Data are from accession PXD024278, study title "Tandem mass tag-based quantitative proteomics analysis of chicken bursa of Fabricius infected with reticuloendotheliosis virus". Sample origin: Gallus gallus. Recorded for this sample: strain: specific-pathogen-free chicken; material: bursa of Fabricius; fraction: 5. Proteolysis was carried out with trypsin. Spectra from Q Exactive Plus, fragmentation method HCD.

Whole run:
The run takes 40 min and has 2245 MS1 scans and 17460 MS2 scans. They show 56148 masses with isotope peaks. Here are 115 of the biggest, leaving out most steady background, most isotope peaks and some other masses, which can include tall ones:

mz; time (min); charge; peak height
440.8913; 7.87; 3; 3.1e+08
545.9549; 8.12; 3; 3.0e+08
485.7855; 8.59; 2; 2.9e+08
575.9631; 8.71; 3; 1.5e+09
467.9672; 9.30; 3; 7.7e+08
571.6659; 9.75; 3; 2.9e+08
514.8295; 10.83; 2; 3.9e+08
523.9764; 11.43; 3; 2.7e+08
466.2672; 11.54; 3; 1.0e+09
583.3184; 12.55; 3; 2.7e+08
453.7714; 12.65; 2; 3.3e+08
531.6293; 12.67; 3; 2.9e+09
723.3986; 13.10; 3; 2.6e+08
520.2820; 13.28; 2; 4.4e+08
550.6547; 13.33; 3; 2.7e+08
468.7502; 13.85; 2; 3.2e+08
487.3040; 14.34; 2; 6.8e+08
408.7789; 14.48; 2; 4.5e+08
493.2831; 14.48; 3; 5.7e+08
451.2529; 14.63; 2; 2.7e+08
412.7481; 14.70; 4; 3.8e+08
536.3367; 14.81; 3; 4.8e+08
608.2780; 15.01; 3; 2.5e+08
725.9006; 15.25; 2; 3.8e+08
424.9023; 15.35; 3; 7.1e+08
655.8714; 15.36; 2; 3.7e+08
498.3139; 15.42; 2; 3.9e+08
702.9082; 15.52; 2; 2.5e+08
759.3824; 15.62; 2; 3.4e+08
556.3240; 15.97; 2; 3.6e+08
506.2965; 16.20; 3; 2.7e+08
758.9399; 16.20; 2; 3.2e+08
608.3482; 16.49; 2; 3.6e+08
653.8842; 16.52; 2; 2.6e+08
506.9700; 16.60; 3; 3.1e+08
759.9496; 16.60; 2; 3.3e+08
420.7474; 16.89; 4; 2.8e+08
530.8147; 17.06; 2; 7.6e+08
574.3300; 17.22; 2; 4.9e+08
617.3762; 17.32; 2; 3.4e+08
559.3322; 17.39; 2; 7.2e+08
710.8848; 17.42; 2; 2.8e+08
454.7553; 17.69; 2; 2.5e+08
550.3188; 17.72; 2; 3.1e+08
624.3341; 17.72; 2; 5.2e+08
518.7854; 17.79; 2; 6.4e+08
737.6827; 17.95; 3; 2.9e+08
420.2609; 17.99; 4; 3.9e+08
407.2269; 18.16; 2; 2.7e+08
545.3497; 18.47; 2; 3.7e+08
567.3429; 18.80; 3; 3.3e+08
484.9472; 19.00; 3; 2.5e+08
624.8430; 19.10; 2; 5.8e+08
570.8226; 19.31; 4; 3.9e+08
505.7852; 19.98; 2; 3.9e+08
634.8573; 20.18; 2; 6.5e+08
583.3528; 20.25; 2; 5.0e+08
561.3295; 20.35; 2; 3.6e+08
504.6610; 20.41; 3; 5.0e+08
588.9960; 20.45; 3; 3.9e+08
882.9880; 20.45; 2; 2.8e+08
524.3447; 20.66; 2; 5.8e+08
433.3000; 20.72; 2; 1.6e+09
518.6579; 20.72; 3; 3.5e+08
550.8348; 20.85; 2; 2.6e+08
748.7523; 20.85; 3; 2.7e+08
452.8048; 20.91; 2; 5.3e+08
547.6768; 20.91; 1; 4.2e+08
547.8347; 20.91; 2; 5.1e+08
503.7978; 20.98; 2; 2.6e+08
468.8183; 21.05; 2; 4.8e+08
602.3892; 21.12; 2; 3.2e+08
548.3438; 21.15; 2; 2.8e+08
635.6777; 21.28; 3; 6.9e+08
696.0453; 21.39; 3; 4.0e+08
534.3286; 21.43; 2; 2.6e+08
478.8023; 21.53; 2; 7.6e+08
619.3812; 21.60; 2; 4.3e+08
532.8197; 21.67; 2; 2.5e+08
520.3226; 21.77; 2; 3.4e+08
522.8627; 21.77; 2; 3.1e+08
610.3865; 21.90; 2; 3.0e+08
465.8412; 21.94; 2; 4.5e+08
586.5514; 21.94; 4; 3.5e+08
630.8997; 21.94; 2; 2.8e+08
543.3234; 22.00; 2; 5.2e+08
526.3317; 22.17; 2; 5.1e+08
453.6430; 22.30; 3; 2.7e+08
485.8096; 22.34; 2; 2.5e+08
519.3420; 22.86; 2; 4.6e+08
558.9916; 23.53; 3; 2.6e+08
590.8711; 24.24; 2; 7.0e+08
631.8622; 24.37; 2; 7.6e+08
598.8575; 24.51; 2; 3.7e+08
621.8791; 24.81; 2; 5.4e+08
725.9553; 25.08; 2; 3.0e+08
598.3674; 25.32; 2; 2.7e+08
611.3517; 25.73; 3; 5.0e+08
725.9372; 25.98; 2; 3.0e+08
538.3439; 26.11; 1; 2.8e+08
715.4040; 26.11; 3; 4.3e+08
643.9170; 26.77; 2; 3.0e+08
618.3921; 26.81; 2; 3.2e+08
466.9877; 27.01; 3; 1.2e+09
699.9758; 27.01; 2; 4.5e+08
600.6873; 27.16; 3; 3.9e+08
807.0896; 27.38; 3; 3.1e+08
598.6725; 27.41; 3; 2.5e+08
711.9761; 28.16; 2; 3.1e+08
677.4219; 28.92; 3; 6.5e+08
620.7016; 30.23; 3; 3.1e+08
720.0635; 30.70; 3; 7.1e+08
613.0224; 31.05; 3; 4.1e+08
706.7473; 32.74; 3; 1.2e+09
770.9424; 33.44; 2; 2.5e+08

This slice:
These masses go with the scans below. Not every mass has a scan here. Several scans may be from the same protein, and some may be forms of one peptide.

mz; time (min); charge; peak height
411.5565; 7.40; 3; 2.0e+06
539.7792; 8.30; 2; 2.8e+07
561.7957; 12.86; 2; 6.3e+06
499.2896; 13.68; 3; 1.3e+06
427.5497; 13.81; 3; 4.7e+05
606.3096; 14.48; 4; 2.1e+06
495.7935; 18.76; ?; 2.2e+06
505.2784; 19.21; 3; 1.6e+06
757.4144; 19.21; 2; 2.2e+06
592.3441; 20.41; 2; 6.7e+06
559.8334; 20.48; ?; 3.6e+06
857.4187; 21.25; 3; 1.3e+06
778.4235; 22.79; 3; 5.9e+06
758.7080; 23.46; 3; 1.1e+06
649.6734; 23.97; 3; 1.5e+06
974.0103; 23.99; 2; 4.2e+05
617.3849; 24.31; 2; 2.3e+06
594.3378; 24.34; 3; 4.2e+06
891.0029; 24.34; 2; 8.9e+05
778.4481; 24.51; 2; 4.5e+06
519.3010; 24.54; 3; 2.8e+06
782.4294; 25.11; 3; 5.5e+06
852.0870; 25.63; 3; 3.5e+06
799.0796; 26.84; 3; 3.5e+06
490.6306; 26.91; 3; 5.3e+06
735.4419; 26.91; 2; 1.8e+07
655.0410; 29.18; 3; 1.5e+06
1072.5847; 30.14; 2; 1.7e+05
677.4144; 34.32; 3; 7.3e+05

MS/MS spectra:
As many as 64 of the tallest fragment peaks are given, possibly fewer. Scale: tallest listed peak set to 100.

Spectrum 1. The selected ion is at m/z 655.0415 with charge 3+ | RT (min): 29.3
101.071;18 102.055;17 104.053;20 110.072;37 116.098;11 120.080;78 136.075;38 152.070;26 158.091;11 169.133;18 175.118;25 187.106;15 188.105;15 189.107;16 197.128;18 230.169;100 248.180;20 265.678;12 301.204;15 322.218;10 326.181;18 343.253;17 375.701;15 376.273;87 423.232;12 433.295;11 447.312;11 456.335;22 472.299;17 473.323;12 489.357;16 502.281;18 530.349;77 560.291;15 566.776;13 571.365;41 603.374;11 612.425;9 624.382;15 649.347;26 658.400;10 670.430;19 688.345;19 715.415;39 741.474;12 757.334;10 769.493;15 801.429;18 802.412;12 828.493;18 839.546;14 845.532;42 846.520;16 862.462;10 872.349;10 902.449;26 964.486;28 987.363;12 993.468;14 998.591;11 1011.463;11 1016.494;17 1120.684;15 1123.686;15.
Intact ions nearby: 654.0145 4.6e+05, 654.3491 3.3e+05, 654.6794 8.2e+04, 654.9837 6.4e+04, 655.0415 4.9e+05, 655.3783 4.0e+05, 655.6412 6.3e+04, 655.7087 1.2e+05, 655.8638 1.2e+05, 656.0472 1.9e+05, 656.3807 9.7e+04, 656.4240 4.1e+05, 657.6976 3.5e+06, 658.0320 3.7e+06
Possible identities:
1) [TMT6plex]-NSAFTC[Carbamidomethyl]TLPVLPGK[TMT6plex] (prob. 99%)
From: Neutrophil cytosol factor 4 (NCF4, A0A1D5NVK9)
Marked peaks: 376.273 y1 | 433.295 y2 | 530.349 y3 | 265.678 y3++ | 322.218 y4++ | 839.546 y6 | 502.281 b3 | 649.347 b4 | 1011.463 b7 | 993.468 b7-H2O | 120.080 immonium F | 230.169 intact tag

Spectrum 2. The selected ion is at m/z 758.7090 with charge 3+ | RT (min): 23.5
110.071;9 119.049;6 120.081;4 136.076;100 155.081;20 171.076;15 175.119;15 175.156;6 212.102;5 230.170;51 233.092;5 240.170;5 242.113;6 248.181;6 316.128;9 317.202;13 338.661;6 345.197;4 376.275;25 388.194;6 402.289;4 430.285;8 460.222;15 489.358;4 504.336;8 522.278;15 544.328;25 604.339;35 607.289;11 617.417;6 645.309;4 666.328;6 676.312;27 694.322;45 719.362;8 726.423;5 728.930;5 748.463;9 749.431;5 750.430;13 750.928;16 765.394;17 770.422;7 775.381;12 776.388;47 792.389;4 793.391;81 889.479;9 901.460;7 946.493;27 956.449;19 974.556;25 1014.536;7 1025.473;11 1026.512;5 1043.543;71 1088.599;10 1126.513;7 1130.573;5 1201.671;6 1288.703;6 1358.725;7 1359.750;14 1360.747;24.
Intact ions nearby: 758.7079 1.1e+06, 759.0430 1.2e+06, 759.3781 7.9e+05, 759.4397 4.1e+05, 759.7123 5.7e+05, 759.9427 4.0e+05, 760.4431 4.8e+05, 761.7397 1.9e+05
Possible identities:
1) [TMT6plex]-DDFSVYSTSPGIGDTQTVR (prob. 99%)
From: Neutrophil cytosol factor 4 (NCF4, A0A1D5NVK9)
Marked peaks: 175.119 y1 | 604.339 y5 | 719.362 y6 | 776.388 y7 | 889.479 y8 | 946.493 y9 | 1043.543 y10 | 522.278 y10++ | 1130.573 y11 | 345.197 b1 | 460.222 b2 | 607.289 b3 | 694.322 b4 | 793.391 b5 | 956.449 b6 | 1026.512 y10-NH3 | 676.312 b4-H2O | 775.381 b5-H2O | 1025.473 b7-H2O | 1126.513 b8-H2O | 317.202 a1 | 666.328 a4 | 765.394 a5 | 155.081 int PG | 242.113 int SPG | 120.081 immonium F | 136.076 immonium Y | 230.170 intact tag
Probable co-eluting peptide: [TMT6plex]-SLNPEMLQK[TMT6plex]/2 at m/z 759.44, with 376.275 y1 | 430.285 b2 | 504.336 y2 | 544.328 b3 | 617.417 y3 | 770.422 b5 | 901.460 b6 | 974.556 y6 | 1088.599 y7 | 1201.671 y8

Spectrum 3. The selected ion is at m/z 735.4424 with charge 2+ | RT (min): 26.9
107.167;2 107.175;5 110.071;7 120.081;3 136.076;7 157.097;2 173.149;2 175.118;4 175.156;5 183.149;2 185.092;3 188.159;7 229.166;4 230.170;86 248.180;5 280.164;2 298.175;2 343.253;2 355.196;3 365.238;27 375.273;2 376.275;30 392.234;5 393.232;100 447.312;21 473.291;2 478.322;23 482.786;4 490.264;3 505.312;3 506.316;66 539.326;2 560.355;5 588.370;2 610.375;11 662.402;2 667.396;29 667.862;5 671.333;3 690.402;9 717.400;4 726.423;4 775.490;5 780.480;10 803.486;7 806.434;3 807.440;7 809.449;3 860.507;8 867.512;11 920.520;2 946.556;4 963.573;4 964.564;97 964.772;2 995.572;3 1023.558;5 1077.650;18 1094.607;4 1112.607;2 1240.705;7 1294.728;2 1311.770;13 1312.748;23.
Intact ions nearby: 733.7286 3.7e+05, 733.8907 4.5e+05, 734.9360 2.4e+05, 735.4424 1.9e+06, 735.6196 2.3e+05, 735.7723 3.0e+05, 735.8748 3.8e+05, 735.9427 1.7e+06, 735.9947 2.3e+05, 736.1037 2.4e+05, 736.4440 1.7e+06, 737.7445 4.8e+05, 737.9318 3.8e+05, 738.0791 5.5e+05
Possible identities:
1) [TMT6plex]-YLPSLGYAK[TMT6plex] (prob. 99%)
From: Tyrosine--tRNA ligase, cytoplasmic (YARS1, Q5ZJ08)
Marked peaks: 376.275 y1 | 447.312 y2 | 610.375 y3 | 667.396 y4 | 780.480 y5 | 867.512 y6 | 964.564 y7 | 482.786 y7++ | 1077.650 y8 | 539.326 y8++ | 393.232 b1 | 506.316 b2 | 690.402 b4 | 803.486 b5 | 860.507 b6 | 1094.607 b8 | 946.556 y7-H2O | 365.238 a1 | 478.322 a2 | 662.402 a4 | 775.490 a5 | 157.097 int PS-CO | 185.092 int PS | 280.164 int LPS-H2O | 298.175 int LPS | 355.196 int PSLG | 136.076 immonium Y | 230.170 intact tag

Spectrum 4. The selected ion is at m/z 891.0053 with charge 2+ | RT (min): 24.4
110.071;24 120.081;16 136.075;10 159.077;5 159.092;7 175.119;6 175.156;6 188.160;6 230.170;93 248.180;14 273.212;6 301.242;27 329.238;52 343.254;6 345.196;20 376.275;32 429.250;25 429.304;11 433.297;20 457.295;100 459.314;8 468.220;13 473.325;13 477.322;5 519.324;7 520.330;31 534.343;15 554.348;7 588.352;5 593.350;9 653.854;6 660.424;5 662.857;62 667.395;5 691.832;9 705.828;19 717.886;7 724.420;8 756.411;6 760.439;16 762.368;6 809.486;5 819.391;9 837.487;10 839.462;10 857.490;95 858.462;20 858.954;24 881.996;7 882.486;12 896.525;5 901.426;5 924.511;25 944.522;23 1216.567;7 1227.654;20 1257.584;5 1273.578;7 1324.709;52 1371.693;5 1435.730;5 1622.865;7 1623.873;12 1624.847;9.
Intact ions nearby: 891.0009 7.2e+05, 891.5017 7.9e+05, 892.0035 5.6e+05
Possible identities:
1) [TMT6plex]-VQPPWSPPEGTK[TMT6plex] (prob. 99%)
From: Cysteine--tRNA ligase, cytoplasmic (CARS1, Q5F408)
Marked peaks: 376.275 y1 | 477.322 y2 | 534.343 y3 | 760.439 y5 | 857.490 y6 | 429.250 y6++ | 944.522 y7 | 1227.654 y9 | 1324.709 y10 | 662.857 y10++ | 329.238 b1 | 457.295 b2 | 554.348 b3 | 837.487 b5 | 924.511 b6 | 459.314 y2-H2O | 653.854 y10-H2O++ | 1435.730 y11-NH3 | 717.886 y11-H2O++ | 301.242 a1 | 429.304 a2 | 809.486 a5 | 881.996 prec-H2O++ | 882.486 prec-NH3++ | 159.077 int GT | 468.220 int PPWS | 159.092 immonium W | 230.170 intact tag

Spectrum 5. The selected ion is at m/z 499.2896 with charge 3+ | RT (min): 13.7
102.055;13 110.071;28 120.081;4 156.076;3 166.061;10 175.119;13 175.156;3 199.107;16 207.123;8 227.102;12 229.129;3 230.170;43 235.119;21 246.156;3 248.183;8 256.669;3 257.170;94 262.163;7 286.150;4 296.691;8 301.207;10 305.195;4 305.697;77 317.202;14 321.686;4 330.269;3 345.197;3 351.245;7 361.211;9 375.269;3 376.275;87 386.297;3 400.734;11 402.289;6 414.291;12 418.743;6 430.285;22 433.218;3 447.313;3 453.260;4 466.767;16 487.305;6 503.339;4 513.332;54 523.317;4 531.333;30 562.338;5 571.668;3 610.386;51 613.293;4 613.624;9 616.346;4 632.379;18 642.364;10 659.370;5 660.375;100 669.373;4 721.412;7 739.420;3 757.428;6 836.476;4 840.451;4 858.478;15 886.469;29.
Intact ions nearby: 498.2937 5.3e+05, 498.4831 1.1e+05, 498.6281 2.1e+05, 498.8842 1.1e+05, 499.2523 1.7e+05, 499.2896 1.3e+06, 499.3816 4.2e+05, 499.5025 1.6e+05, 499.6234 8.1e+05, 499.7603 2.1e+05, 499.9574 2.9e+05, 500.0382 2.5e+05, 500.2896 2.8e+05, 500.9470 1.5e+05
Possible identities:
1) [TMT6plex]-SLTEPEPHK[TMT6plex] (prob. 99%)
From: Complement factor D (CFD, A0A8V1A987)
Marked peaks: 376.275 y1 | 513.332 y2 | 257.170 y2++ | 610.386 y3 | 305.697 y3++ | 836.476 y5 | 418.743 y5++ | 317.202 b1 | 430.285 b2 | 531.333 b3 | 660.375 b4 | 757.428 b5 | 886.469 b6 | 721.412 y4-H2O | 361.211 y4-H2O++ | 642.364 b4-H2O | 402.289 a2 | 503.339 a3 | 632.379 a4 | 858.478 a6 | 199.107 int EP-CO | 207.123 int PH-CO | 227.102 int EP | 235.119 int PH | 102.055 immonium E | 110.071 immonium H | 230.170 intact tag

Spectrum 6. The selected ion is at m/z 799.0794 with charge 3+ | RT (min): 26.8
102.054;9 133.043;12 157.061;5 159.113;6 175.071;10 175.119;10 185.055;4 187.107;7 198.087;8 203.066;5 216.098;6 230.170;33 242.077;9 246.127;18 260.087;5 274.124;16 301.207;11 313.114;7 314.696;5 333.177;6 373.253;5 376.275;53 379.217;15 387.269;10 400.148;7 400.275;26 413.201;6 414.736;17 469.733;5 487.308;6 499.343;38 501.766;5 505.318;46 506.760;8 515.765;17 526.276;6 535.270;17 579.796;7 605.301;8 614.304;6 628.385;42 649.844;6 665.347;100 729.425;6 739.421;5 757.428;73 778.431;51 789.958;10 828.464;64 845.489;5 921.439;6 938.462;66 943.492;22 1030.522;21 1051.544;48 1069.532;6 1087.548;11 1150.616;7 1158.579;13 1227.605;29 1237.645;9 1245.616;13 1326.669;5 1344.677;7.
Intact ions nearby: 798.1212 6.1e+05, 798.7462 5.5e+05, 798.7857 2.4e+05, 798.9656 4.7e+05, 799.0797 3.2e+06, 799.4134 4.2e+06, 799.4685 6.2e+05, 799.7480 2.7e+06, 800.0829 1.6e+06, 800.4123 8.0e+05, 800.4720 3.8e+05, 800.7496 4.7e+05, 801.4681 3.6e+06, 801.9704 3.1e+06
Possible identities:
1) [TMT6plex]-AVVEEAN[Deamidated]SGASVLC[Carbamidomethyl]LC[Carbamidomethyl]EK[TMT6plex] (prob. 99%)
From: Proliferation-associated protein 2G4 (PA2G4, A0A1D5P7C6)
Marked peaks: 376.275 y1 | 505.318 y2 | 665.347 y3 | 333.177 y3++ | 778.431 y4 | 938.462 y5 | 469.733 y5++ | 1051.544 y6 | 526.276 y6++ | 1150.616 y7 | 1237.645 y8 | 301.207 b1 | 400.275 b2 | 499.343 b3 | 628.385 b4 | 757.428 b5 | 828.464 b6 | 943.492 b7 | 1030.522 b8 | 1087.548 b9 | 1158.579 b10 | 1245.616 b11 | 1344.677 b12 | 487.308 y2-H2O | 921.439 y5-NH3 | 739.421 b5-H2O | 1069.532 b9-H2O | 1227.605 b11-H2O | 1326.669 b12-H2O | 159.113 int SV-CO | 175.071 int N[Deamidated]S-CO | 185.055 int N[Deamidated]S-H2O | 187.107 int SV | 198.087 int SGA-H2O | 203.066 int N[Deamidated]S | 216.098 int SGA | 242.077 int N[Deamidated]SG-H2O | 246.127 int LC[Carbamidomethyl]-CO | 260.087 int N[Deamidated]SG | 274.124 int LC[Carbamidomethyl] | 102.054 immonium E | 133.043 immonium C(cam) | 230.170 intact tag

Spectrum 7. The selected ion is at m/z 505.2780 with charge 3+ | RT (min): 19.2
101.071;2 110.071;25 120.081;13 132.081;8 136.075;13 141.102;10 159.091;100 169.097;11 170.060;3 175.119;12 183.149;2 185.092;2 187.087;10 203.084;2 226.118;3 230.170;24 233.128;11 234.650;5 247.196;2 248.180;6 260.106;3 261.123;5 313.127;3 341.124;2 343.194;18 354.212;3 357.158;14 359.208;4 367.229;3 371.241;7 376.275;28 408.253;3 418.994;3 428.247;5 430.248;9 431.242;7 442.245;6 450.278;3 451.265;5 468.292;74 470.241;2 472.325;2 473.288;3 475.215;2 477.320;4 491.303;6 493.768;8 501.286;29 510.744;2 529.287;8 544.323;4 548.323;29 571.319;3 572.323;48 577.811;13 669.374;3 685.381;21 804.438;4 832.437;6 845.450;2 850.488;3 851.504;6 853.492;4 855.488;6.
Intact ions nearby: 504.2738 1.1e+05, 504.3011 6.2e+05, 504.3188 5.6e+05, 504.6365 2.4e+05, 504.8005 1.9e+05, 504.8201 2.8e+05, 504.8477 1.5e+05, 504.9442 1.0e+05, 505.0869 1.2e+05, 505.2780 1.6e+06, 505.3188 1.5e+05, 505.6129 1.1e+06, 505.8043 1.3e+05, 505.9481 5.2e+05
Possible identities:
1) [TMT6plex]-EAAAPYVDPPVR (prob. 99%)
From: exodeoxyribonuclease III (chApex1, B3Y932)
Marked peaks: 175.119 y1 | 371.241 y3 | 468.292 y4 | 234.650 y4++ | 845.450 y7 | 359.208 b1 | 430.248 b2 | 501.286 b3 | 572.323 b4 | 669.374 b5 | 832.437 b6 | 354.212 y3-NH3 | 450.278 y4-H2O | 451.265 y4-NH3 | 473.288 a3 | 804.438 a6 | 475.215 int PYVD | 136.075 immonium Y | 230.170 intact tag

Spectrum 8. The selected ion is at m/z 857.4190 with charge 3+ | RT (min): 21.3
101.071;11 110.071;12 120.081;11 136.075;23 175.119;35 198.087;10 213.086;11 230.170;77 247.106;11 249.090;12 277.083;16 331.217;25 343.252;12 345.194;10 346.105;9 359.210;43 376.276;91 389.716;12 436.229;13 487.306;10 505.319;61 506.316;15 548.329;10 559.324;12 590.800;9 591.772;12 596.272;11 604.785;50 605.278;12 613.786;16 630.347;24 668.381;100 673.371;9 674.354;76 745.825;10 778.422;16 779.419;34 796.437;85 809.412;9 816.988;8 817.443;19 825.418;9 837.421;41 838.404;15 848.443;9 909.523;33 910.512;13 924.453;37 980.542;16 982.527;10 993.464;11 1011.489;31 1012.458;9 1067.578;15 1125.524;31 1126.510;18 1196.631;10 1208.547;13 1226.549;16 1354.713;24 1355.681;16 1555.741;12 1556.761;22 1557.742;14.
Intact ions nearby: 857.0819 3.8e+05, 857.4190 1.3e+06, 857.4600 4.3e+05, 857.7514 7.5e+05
Possible identities:
1) [TMT6plex]-DTLDYSSNTM[Oxidation]ESAIQYEK[TMT6plex] at M+1 (prob. 99%)
From: Cysteine--tRNA ligase, cytoplasmic (CARS1, Q5F408)
Marked peaks: 376.276 y1 | 505.319 y2 | 668.381 y3 | 796.437 y4 | 909.523 y5 | 980.542 y6 | 1067.578 y7 | 1196.631 y8 | 345.194 b1 | 559.324 b3 | 674.354 b4 | 837.421 b5 | 924.453 b6 | 1011.489 b7 | 1125.524 b8 | 487.306 y2-H2O | 778.422 y4-H2O | 779.419 y4-NH3 | 389.716 y4-H2O++ | 993.464 b7-H2O | 1208.547 b9-H2O | 249.090 int TM[Oxidation] | 277.083 int M[Oxidation]E | 101.071 immonium Q | 136.075 immonium Y | 230.170 intact tag

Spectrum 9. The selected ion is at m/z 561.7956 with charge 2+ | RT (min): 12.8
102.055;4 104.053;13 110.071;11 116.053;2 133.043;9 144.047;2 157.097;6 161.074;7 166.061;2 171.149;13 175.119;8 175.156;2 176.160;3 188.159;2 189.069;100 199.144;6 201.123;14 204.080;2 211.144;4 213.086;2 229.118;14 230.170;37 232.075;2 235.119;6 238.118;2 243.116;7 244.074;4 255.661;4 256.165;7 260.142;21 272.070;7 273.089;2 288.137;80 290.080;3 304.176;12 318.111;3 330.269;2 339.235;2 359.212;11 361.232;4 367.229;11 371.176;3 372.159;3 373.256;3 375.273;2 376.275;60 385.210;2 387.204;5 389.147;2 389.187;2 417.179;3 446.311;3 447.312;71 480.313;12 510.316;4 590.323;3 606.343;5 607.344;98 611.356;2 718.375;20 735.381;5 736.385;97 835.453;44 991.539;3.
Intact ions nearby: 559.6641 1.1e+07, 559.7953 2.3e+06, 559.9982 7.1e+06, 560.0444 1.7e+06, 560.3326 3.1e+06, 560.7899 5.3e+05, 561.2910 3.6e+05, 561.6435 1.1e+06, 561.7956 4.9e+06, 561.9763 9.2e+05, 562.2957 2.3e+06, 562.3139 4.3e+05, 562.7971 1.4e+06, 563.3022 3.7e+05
Possible identities:
1) MGVVEC[Carbamidomethyl]AK[TMT6plex] (prob. 99%)
From: Proliferation-associated protein 2G4 (PA2G4, A0A1D5P7C6)
Marked peaks: 376.275 y1 | 447.312 y2 | 607.344 y3 | 736.385 y4 | 835.453 y5 | 991.539 y7 | 189.069 b2 | 288.137 b3 | 387.204 b4 | 718.375 y4-H2O | 161.074 a2 | 260.142 a3 | 359.212 a4 | 157.097 int GV | 171.149 int VV-CO | 199.144 int VV | 201.123 int VE-CO | 204.080 int C[Carbamidomethyl]A-CO | 229.118 int VE | 232.075 int C[Carbamidomethyl]A | 256.165 int GVV | 272.070 int EC[Carbamidomethyl]-H2O | 290.080 int EC[Carbamidomethyl] | 385.210 int GVVE | 389.147 int VEC[Carbamidomethyl] | 102.055 immonium E | 104.053 immonium M | 133.043 immonium C(cam) | 230.170 intact tag

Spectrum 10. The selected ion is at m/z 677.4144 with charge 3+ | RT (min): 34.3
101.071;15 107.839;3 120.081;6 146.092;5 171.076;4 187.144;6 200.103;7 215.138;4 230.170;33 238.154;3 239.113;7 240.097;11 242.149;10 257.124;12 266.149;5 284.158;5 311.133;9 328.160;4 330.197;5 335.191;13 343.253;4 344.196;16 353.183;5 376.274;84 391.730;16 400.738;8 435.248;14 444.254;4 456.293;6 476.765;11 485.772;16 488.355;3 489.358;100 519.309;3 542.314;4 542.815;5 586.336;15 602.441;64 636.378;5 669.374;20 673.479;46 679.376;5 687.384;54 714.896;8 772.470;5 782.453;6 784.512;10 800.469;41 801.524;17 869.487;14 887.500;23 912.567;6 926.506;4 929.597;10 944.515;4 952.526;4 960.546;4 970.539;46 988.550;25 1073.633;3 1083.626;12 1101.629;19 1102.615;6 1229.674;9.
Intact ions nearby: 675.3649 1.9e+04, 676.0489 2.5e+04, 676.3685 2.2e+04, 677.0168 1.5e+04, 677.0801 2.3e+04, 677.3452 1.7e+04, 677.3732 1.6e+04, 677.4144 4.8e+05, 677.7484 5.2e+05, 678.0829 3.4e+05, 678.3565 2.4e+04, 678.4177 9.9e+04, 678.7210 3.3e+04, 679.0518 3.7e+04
Possible identities:
1) [TMT6plex]-LNETISTLQQAILK[TMT6plex] (prob. 99%)
From: Calmodulin regulated spectrin associated protein 1 (CAMSAP1, A0A8V1AEP4)
Marked peaks: 376.274 y1 | 489.358 y2 | 602.441 y3 | 673.479 y4 | 929.597 y6 | 343.253 b1 | 586.336 b3 | 687.384 b4 | 800.469 b5 | 887.500 b6 | 988.550 b7 | 1101.629 b8 | 784.512 y5-NH3 | 912.567 y6-NH3 | 669.374 b4-H2O | 782.453 b5-H2O | 869.487 b6-H2O | 970.539 b7-H2O | 1083.626 b8-H2O | 772.470 a5 | 960.546 a7 | 1073.633 a8 | 187.144 int TI-CO | 200.103 int QA | 215.138 int TI | 242.149 int LQ | 257.124 int QQ | 328.160 int QQA | 101.071 immonium Q | 230.170 intact tag

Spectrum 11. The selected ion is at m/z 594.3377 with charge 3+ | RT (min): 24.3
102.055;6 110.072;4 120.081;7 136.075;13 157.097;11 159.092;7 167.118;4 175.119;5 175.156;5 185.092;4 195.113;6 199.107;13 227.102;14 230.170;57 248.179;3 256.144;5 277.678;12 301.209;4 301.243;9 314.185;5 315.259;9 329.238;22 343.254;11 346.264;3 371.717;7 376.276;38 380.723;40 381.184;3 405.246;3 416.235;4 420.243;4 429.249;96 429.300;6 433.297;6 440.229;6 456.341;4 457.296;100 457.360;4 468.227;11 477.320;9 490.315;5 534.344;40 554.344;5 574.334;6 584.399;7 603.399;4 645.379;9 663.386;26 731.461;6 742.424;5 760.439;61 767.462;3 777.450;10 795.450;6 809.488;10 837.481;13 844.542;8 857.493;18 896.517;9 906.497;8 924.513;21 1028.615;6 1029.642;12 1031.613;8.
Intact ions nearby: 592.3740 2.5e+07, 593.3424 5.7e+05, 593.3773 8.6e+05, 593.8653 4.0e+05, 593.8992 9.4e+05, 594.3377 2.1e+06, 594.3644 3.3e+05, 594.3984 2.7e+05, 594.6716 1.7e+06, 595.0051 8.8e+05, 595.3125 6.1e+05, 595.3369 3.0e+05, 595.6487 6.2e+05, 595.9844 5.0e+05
Same neutral mass as scan 4, in a different charge state and at about the same time. The peaks in common include scan 4's b5, b6, y1, y2, y3, y5, y6 and y6++.
Possible identities:
1) [TMT6plex]-VQPPWSPPEGTK[TMT6plex] (prob. 99%)
From: Cysteine--tRNA ligase, cytoplasmic (CARS1, Q5F408)
Marked peaks: 376.276 y1 | 477.320 y2 | 534.344 y3 | 663.386 y4 | 760.439 y5 | 380.723 y5++ | 857.493 y6 | 429.249 y6++ | 329.238 b1 | 457.296 b2 | 554.344 b3 | 837.481 b5 | 924.513 b6 | 645.379 y4-H2O | 742.424 y5-H2O | 371.717 y5-H2O++ | 420.243 y6-H2O++ | 906.497 b6-H2O | 301.243 a1 | 429.300 a2 | 809.488 a5 | 896.517 a6 | 157.097 int SP-CO | 167.118 int PP-CO | 185.092 int SP | 195.113 int PP | 199.107 int PE-CO | 227.102 int PE | 468.227 int PPWS | 102.055 immonium E | 159.092 immonium W | 230.170 intact tag

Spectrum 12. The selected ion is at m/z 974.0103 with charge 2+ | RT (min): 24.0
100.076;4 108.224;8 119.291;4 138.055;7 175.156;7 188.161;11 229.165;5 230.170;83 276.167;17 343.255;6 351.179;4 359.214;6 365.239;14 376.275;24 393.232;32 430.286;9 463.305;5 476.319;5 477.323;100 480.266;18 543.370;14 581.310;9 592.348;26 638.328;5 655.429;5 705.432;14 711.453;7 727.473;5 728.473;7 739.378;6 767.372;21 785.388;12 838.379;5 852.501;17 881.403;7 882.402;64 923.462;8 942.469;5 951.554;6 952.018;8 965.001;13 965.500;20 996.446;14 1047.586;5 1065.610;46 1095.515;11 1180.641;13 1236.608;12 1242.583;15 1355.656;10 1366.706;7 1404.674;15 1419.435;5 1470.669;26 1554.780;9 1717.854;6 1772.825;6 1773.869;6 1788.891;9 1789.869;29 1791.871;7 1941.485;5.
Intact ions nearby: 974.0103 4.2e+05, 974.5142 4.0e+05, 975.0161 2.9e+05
Possible identities:
1) [TMT6plex]-YSTGEN[Deamidated]NVFIDTK[TMT6plex] (prob. 98%)
From: Oxysterol-binding protein (OSBPL9, A0A8V1AEH2)
Marked peaks: 376.275 y1 | 477.323 y2 | 592.348 y3 | 705.432 y4 | 852.501 y5 | 951.554 y6 | 1065.610 y7 | 1180.641 y8 | 1366.706 y10 | 1554.780 y12 | 393.232 b1 | 480.266 b2 | 581.310 b3 | 638.328 b4 | 767.372 b5 | 882.402 b6 | 996.446 b7 | 1095.515 b8 | 1242.583 b9 | 1355.656 b10 | 1470.669 b11 | 1047.586 y7-H2O | 365.239 a1 | 739.378 a5 | 965.001 prec-H2O++ | 965.500 prec-NH3++ | 230.170 intact tag

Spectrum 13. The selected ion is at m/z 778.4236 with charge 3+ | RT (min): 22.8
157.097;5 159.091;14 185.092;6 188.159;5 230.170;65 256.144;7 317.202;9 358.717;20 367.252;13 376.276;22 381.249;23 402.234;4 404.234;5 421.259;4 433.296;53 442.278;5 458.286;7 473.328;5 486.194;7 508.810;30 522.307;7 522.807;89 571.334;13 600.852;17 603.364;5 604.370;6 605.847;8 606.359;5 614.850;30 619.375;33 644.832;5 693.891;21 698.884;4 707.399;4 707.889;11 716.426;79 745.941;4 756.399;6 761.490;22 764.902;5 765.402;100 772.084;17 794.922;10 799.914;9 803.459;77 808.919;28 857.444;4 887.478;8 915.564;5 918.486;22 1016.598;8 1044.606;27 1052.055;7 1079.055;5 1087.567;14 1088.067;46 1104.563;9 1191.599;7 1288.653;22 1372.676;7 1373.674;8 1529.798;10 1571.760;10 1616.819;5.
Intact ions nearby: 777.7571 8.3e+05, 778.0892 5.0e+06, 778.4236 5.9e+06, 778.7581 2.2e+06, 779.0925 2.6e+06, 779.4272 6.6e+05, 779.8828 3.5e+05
Possible identities:
1) [TMT6plex]-SSK[TMT6plex]PGEPSWDSPWGK[TMT6plex] at M+1 (prob. 99%)
From: Cysteine--tRNA ligase, cytoplasmic (CARS1, Q5F408)
Marked peaks: 376.276 y1 | 433.296 y2 | 619.375 y3 | 716.426 y4 | 358.717 y4++ | 803.459 y5 | 402.234 y5++ | 918.486 y6 | 1104.563 y7 | 1191.599 y8 | 1288.653 y9 | 644.832 y9++ | 1571.760 y12 | 317.202 b1 | 404.234 b2 | 761.490 b3 | 381.249 b3++ | 915.564 b5 | 458.286 b5++ | 1044.606 b6 | 522.807 b6++ | 571.334 b7++ | 614.850 b8++ | 707.889 b9++ | 1529.798 b10 | 765.402 b10++ | 1616.819 b11 | 808.919 b11++ | 857.444 b12++ | 421.259 b4-NH3++ | 605.847 b8-H2O++ | 698.884 b9-H2O++ | 756.399 b10-H2O++ | 799.914 b11-H2O++ | 772.084 prec-H2O+++ | 157.097 int PS-CO | 185.092 int PS | 486.194 int PSWD | 159.091 immonium W | 230.170 intact tag

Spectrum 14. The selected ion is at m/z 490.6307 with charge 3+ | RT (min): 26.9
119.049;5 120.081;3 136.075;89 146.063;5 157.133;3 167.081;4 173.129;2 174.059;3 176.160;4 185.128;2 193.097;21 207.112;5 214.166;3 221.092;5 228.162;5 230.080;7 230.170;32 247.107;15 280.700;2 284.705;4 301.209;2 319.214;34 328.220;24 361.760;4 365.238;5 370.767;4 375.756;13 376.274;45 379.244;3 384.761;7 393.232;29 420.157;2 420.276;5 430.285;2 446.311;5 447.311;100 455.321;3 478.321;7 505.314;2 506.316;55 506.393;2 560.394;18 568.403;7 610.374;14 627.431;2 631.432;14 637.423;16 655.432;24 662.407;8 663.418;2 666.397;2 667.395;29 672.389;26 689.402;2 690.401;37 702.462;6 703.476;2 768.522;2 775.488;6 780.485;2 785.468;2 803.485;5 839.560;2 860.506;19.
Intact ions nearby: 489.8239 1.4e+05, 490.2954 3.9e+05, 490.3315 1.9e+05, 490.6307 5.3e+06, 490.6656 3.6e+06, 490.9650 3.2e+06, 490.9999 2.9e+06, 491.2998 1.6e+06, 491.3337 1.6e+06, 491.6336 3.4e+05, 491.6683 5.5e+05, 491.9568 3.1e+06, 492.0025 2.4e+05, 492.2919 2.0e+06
Same neutral mass as scan 3, at another charge and at about the same time. Recurring here: that scan's b4, b5, b6, y1, y2, y3, y4 and y5.
Possible identities:
1) [TMT6plex]-YLPSLGYAK[TMT6plex] (prob. 99%)
From: Tyrosine--tRNA ligase, cytoplasmic (YARS1, Q5ZJ08)
Marked peaks: 376.274 y1 | 447.311 y2 | 610.374 y3 | 667.395 y4 | 780.485 y5 | 393.232 b1 | 506.316 b2 | 690.401 b4 | 803.485 b5 | 860.506 b6 | 430.285 y2-NH3 | 672.389 b4-H2O | 785.468 b5-H2O | 365.238 a1 | 478.321 a2 | 662.407 a4 | 775.488 a5 | 193.097 int GY-CO | 221.092 int GY | 136.075 immonium Y | 230.170 intact tag

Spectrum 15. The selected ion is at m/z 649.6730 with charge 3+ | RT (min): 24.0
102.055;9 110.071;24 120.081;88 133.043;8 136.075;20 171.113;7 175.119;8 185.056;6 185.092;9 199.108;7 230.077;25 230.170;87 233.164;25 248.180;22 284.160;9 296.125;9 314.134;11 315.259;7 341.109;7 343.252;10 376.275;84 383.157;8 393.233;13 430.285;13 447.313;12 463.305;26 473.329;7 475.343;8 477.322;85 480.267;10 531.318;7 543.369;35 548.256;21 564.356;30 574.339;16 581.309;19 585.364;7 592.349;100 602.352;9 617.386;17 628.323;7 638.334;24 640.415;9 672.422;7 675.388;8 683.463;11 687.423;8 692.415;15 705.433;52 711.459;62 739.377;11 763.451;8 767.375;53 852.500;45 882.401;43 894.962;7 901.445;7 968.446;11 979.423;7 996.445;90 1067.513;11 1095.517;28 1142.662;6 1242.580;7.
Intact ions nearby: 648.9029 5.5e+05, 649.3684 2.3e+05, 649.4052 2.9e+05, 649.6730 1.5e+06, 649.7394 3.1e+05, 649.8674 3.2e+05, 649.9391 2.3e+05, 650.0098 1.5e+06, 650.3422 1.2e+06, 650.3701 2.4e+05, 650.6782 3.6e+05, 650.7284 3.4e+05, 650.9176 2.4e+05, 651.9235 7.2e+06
Same neutral mass as scan 12, in a different charge state and at about the same time. Shared peaks include that scan's b7, b8, b9, y1, y2, y3, y4 and y5.
Possible identities:
1) [TMT6plex]-YSTGEN[Deamidated]NVFIDTK[TMT6plex] (prob. 98%)
From: Oxysterol-binding protein (OSBPL9, A0A8V1AEH2)
Marked peaks: 376.275 y1 | 477.322 y2 | 592.349 y3 | 705.433 y4 | 852.500 y5 | 393.233 b1 | 480.267 b2 | 581.309 b3 | 638.334 b4 | 767.375 b5 | 882.401 b6 | 996.445 b7 | 1095.517 b8 | 1242.580 b9 | 574.339 y3-H2O | 687.423 y4-H2O | 979.423 b7-NH3 | 739.377 a5 | 968.446 a7 | 1067.513 a8 | 230.077 int N[Deamidated]N | 102.055 immonium E | 120.081 immonium F | 136.075 immonium Y | 230.170 intact tag

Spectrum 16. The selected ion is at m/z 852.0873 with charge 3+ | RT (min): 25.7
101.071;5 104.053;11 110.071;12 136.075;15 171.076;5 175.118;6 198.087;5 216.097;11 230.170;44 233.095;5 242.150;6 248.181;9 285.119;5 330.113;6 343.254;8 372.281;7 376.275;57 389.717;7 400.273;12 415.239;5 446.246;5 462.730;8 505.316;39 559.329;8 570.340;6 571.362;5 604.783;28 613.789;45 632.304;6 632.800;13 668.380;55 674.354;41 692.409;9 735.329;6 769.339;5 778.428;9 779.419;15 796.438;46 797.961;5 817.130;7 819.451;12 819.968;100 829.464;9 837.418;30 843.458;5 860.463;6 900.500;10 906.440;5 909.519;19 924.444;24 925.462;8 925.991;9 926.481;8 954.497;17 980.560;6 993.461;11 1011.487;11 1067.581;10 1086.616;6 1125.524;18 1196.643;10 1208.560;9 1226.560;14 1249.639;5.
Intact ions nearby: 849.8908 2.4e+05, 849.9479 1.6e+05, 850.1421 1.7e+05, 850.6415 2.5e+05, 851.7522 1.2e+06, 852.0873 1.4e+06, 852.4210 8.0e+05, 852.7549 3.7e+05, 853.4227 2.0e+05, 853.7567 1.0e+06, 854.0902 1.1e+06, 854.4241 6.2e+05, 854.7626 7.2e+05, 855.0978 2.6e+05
Possible identities:
1) [TMT6plex]-DTLDYSSNTMESAIQYEK[TMT6plex] at M+1 (prob. 99%)
From: Cysteine--tRNA ligase, cytoplasmic (CARS1, Q5F408)
Marked peaks: 376.275 y1 | 505.316 y2 | 668.380 y3 | 796.438 y4 | 909.519 y5 | 980.560 y6 | 1067.581 y7 | 1196.643 y8 | 446.246 b2 | 559.329 b3 | 674.354 b4 | 837.418 b5 | 924.444 b6 | 1011.487 b7 | 1125.524 b8 | 1226.560 b9 | 778.428 y4-H2O | 779.419 y4-NH3 | 389.717 y4-H2O++ | 906.440 b6-H2O | 993.461 b7-H2O | 1208.560 b9-H2O | 198.087 int NT-H2O | 216.097 int NT | 233.095 int TM | 242.150 int IQ | 101.071 immonium Q | 104.053 immonium M | 136.075 immonium Y | 230.170 intact tag

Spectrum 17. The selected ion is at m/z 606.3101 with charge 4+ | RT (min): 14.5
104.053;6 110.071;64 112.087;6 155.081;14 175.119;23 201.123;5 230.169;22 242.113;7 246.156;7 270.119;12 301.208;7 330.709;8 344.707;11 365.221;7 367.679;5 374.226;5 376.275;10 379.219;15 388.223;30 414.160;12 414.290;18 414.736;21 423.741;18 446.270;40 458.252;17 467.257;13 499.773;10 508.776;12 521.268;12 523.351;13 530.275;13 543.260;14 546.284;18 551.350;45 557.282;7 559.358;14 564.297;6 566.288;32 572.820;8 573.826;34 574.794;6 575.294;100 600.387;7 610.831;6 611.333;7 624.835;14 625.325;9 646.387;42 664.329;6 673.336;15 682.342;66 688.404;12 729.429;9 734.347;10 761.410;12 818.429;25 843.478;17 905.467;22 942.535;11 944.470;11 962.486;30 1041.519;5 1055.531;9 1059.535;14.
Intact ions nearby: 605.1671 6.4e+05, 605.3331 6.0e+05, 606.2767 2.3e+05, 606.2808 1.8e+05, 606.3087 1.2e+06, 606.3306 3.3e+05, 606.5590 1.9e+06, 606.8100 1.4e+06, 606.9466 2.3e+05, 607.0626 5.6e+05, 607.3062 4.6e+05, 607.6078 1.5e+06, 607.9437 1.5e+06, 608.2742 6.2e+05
Possible identities:
1) [TMT6plex]-ALHHSASTDVDPGSGDSISLAR (prob. 99%)
From: Calmodulin regulated spectrin associated protein 1 (CAMSAP1, A0A8V1AEP4)
Marked peaks: 175.119 y1 | 246.156 y2 | 446.270 y4 | 559.358 y5 | 646.387 y6 | 761.410 y7 | 818.429 y8 | 905.467 y9 | 962.486 y10 | 1059.535 y11 | 530.275 y11++ | 301.208 b1 | 414.290 b2 | 551.350 b3 | 688.404 b4 | 344.707 b4++ | 388.223 b5++ | 423.741 b6++ | 467.257 b7++ | 575.294 b9++ | 624.835 b10++ | 682.342 b11++ | 944.470 y10-H2O | 1041.519 y11-H2O | 521.268 y11-H2O++ | 379.219 b5-H2O++ | 414.736 b6-H2O++ | 458.252 b7-H2O++ | 508.776 b8-H2O++ | 566.288 b9-H2O++ | 673.336 b11-H2O++ | 523.351 a3 | 155.081 int PG | 201.123 int SI | 242.113 int PGS | 414.160 int PGSGD | 110.071 immonium H | 112.087 immonium R-NH3 | 230.169 intact tag

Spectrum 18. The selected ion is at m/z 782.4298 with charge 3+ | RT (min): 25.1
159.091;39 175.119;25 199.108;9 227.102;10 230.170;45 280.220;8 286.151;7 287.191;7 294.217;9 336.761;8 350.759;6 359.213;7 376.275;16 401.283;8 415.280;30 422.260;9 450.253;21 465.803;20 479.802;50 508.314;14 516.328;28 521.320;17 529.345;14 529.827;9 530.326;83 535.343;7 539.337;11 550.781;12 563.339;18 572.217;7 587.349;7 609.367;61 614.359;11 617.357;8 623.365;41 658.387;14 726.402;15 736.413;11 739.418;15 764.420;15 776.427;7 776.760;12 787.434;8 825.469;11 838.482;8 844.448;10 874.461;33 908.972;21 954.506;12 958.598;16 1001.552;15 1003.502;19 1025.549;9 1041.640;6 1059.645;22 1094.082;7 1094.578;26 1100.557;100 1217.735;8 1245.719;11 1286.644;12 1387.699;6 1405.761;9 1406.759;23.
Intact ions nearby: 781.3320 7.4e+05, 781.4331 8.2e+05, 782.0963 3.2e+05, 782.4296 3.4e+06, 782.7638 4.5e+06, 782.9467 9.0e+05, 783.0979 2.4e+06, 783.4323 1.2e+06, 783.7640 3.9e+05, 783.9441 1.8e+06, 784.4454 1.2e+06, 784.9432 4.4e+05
Possible identities:
1) [TMT6plex]-K[TMT6plex]IEETWPESEELLQR (prob. 99%)
From: Receptor interacting serine/threonine kinase 1 (RIPK1, Q5F3U2)
Marked peaks: 175.119 y1 | 529.345 y4 | 658.387 y5 | 787.434 y6 | 874.461 y7 | 1003.502 y8 | 1100.557 y9 | 550.781 y9++ | 1286.644 y10 | 294.217 b1++ | 350.759 b2++ | 415.280 b3++ | 958.598 b4 | 479.802 b4++ | 1059.645 b5 | 530.326 b5++ | 1245.719 b6 | 623.365 b6++ | 736.413 b8++ | 844.448 b10++ | 908.972 b11++ | 286.151 y2-NH3 | 1041.640 b5-H2O | 521.320 b5-H2O++ | 614.359 b6-H2O++ | 1217.735 a6 | 776.427 prec-H2O+++ | 776.760 prec-NH3+++ | 199.108 int PE-CO | 227.102 int PE | 572.217 int PESEE | 159.091 immonium W | 230.170 intact tag

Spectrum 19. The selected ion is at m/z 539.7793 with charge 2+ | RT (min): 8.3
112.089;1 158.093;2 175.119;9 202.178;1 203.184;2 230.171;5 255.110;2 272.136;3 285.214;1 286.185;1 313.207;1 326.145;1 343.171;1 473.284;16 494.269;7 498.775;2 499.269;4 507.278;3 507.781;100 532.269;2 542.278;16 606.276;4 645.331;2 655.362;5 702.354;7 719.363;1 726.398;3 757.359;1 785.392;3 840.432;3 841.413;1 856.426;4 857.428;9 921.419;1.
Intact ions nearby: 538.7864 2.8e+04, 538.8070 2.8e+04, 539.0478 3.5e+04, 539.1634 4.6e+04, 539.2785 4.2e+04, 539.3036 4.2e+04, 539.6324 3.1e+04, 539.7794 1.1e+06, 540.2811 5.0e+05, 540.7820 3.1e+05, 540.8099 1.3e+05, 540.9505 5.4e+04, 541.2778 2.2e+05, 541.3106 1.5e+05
Possible identities:
1) [TMT6plex]-M[Oxidation]GGDIANR (prob. 99%)
From: Proliferation-associated protein 2G4 (PA2G4, A0A1D5P7C6)
Marked peaks: 175.119 y1 | 473.284 y4 | 645.331 y6 | 702.354 y7 | 606.276 b4 | 719.363 b5 | 158.093 y1-NH3 | 272.136 y2-NH3 | 343.171 y3-NH3 | 542.278 b4-CH4SO | 655.362 b5-CH4SO | 726.398 b6-CH4SO | 507.781 prec-CH4SO++ | 230.171 intact tag

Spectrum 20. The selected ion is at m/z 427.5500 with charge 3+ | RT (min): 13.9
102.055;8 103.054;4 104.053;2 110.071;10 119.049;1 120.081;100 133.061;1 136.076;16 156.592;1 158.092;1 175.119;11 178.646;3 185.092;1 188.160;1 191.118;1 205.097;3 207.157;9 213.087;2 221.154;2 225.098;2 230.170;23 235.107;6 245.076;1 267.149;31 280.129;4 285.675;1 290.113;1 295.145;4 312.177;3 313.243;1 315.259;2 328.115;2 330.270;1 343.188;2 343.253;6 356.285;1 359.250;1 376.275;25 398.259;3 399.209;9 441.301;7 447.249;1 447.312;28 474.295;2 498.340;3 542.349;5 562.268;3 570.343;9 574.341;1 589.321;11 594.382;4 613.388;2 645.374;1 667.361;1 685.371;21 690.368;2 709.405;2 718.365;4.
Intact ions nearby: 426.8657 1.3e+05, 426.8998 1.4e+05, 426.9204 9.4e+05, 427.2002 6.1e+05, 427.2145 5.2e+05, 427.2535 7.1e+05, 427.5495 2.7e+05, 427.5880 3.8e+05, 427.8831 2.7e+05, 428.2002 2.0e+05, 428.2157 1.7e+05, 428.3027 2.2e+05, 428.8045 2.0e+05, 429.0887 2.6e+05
Possible identities:
1) [TMT6plex]-LMDEYSHR at M+1 (prob. 99%)
From: Transmembrane 131 like (TMEM131L, A0A8V0YWD0)
Marked peaks: 175.119 y1 | 312.177 y2 | 156.592 y2++ | 399.209 y3 | 562.268 y4 | 343.253 b1 | 474.295 b2 | 589.321 b3 | 718.365 b4 | 158.092 y1-NH3 | 315.259 a1 | 690.368 a4 | 102.055 immonium E | 104.053 immonium M | 110.071 immonium H | 136.076 immonium Y | 230.170 intact tag

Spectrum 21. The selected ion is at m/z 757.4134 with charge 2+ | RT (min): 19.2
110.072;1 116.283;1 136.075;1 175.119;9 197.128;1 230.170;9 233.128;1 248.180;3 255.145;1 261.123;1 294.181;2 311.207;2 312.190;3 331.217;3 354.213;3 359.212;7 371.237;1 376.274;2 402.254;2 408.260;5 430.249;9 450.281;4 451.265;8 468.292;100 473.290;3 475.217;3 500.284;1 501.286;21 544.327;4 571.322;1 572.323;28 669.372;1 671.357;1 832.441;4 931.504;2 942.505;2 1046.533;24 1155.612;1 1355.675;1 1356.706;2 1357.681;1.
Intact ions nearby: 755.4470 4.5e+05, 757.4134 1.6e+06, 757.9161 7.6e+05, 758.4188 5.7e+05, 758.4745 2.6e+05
The same neutral mass as scan 7, in a different charge state and at about the same time. Recurring here: that scan's b2, b3, b4, b5, b6, y1, y3 and y4.
Possible identities:
1) [TMT6plex]-EAAAPYVDPPVR (prob. 99%)
From: exodeoxyribonuclease III (chApex1, B3Y932)
Marked peaks: 175.119 y1 | 371.237 y3 | 468.292 y4 | 942.505 y8 | 1155.612 y11 | 359.212 b1 | 430.249 b2 | 501.286 b3 | 572.323 b4 | 669.372 b5 | 832.441 b6 | 931.504 b7 | 1046.533 b8 | 354.213 y3-NH3 | 450.281 y4-H2O | 451.265 y4-NH3 | 331.217 a1 | 402.254 a2 | 473.290 a3 | 544.327 a4 | 197.128 int PV | 233.128 int PY-CO | 261.123 int PY | 294.181 int PPV | 475.217 int PYVD | 136.075 immonium Y | 230.170 intact tag

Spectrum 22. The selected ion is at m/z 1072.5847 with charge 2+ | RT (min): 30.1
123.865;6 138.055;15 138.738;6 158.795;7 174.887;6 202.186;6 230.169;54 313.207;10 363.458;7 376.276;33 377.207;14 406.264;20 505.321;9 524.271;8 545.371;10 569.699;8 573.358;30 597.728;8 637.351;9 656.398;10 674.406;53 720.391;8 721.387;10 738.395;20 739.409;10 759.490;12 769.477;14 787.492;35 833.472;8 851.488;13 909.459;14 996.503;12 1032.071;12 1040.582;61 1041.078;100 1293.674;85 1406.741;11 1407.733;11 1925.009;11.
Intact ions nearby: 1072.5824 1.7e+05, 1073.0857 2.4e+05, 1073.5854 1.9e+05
Possible identities:
1) [TMT6plex]-M[Oxidation]FLTIPSLSSTSEEK[TMT6plex] (prob. 99%)
From: Laminin subunit alpha-4 (LAMA4, A0A8V0YML3)
Marked peaks: 376.276 y1 | 505.321 y2 | 721.387 y4 | 909.459 y6 | 996.503 y7 | 1293.674 y10 | 1406.741 y11 | 377.207 b1 | 524.271 b2 | 637.351 b3 | 738.395 b4 | 851.488 b5 | 573.358 b3-CH4SO | 674.406 b4-CH4SO | 720.391 b4-H2O | 787.492 b5-CH4SO | 833.472 b5-H2O | 1040.582 prec-CH4SO++ | 230.169 intact tag | 1041.078 prec-CH4SO++ 13C | 1407.733 y11 13C

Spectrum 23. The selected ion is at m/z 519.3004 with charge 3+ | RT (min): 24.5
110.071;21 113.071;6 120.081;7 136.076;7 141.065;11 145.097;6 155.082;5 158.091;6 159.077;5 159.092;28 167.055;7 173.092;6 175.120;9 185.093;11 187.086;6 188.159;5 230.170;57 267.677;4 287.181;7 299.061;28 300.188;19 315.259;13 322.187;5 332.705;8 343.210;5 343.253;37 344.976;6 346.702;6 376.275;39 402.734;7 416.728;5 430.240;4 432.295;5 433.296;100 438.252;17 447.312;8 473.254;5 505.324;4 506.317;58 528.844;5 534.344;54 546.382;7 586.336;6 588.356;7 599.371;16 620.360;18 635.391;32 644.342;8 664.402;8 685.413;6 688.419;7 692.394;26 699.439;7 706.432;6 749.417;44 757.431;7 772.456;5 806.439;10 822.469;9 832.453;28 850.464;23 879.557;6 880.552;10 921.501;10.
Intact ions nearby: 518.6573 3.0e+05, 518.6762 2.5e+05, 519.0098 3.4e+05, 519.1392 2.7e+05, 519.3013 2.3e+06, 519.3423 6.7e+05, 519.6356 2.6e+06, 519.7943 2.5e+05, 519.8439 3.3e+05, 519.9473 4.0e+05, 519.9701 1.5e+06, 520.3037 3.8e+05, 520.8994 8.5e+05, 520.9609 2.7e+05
Possible identities:
1) [TMT6plex]-IYWGTATTGK[TMT6plex] (prob. 99%)
From: Tyrosine--tRNA ligase, cytoplasmic (YARS1, Q5ZJ08)
Marked peaks: 376.275 y1 | 433.296 y2 | 534.344 y3 | 267.677 y3++ | 635.391 y4 | 706.432 y5 | 343.253 b1 | 506.317 b2 | 692.394 b3 | 749.417 b4 | 850.464 b5 | 921.501 b6 | 688.419 y5-H2O | 832.453 b5-H2O | 315.259 a1 | 664.402 a3 | 822.469 a5 | 141.065 int GT-H2O | 145.097 int TA-CO | 155.082 int TA-H2O | 159.077 int GT | 173.092 int TA | 136.076 immonium Y | 159.092 immonium W | 230.170 intact tag

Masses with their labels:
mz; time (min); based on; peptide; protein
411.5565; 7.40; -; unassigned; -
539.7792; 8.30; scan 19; [TMT6plex]-M[Oxidation]GGDIANR; PA2G4
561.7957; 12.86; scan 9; MGVVEC[Carbamidomethyl]AK[TMT6plex]; PA2G4
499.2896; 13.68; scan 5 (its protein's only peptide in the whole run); [TMT6plex]-SLTEPEPHK[TMT6plex]; CFD (rests on one peptide)
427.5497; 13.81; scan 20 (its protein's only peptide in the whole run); [TMT6plex]-LMDEYSHR at M+1; TMEM131L (rests on one peptide)
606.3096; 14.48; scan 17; [TMT6plex]-ALHHSASTDVDPGSGDSISLAR; CAMSAP1
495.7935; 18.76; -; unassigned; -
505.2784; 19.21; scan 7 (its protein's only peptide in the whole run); [TMT6plex]-EAAAPYVDPPVR; chApex1 (rests on one peptide)
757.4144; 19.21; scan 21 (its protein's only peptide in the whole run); [TMT6plex]-EAAAPYVDPPVR; chApex1 (rests on one peptide)
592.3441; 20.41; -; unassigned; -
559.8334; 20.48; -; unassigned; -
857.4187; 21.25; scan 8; [TMT6plex]-DTLDYSSNTM[Oxidation]ESAIQYEK[TMT6plex] at M+1; CARS1
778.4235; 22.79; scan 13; [TMT6plex]-SSK[TMT6plex]PGEPSWDSPWGK[TMT6plex] at M+1; CARS1
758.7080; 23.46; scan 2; [TMT6plex]-DDFSVYSTSPGIGDTQTVR; NCF4
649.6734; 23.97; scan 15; [TMT6plex]-YSTGEN[Deamidated]NVFIDTK[TMT6plex]; OSBPL9
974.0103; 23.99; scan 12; [TMT6plex]-YSTGEN[Deamidated]NVFIDTK[TMT6plex]; OSBPL9
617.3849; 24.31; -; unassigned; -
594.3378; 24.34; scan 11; [TMT6plex]-VQPPWSPPEGTK[TMT6plex]; CARS1
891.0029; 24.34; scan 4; [TMT6plex]-VQPPWSPPEGTK[TMT6plex]; CARS1
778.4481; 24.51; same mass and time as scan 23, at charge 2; [TMT6plex]-IYWGTATTGK[TMT6plex]; YARS1
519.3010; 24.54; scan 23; [TMT6plex]-IYWGTATTGK[TMT6plex]; YARS1
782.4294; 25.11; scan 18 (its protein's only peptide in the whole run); [TMT6plex]-K[TMT6plex]IEETWPESEELLQR; RIPK1 (rests on one peptide)
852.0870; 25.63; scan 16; [TMT6plex]-DTLDYSSNTMESAIQYEK[TMT6plex] at M+1; CARS1
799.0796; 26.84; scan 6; [TMT6plex]-AVVEEAN[Deamidated]SGASVLC[Carbamidomethyl]LC[Carbamidomethyl]EK[TMT6plex]; PA2G4
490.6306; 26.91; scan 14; [TMT6plex]-YLPSLGYAK[TMT6plex]; YARS1
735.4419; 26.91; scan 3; [TMT6plex]-YLPSLGYAK[TMT6plex]; YARS1
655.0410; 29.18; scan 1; [TMT6plex]-NSAFTC[Carbamidomethyl]TLPVLPGK[TMT6plex]; NCF4
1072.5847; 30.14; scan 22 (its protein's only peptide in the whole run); [TMT6plex]-M[Oxidation]FLTIPSLSSTSEEK[TMT6plex]; LAMA4 (rests on one peptide)
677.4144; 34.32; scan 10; [TMT6plex]-LNETISTLQQAILK[TMT6plex]; CAMSAP1

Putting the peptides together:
- Scans 1 and 2: 2 peptides of Neutrophil cytosol factor 4 (NCF4, A0A1D5NVK9). These scans cover residues 79-92 and 330-348 of its 350 residues.
- Scans 3, 14 and 23: 2 peptides of Tyrosine--tRNA ligase, cytoplasmic (YARS1, Q5ZJ08). These scans cover residues 38-47 and 198-206 of its 527 residues.
- Scans 4, 8, 11, 13 and 16: 3 peptides of Cysteine--tRNA ligase, cytoplasmic (CARS1, Q5F408). These scans cover residues 14-25, 325-339 and 440-457 of its 748 residues.
- Scans 6, 9 and 19: 3 peptides of Proliferation-associated protein 2G4 (PA2G4, A0A1D5P7C6). These scans cover residues 23-30, 34-51 and 291-298 of its 394 residues.
- Scans 10 and 17: 2 peptides of Calmodulin regulated spectrin associated protein 1 (CAMSAP1, A0A8V1AEP4). These scans cover residues 498-519 and 1059-1072 of its 1629 residues.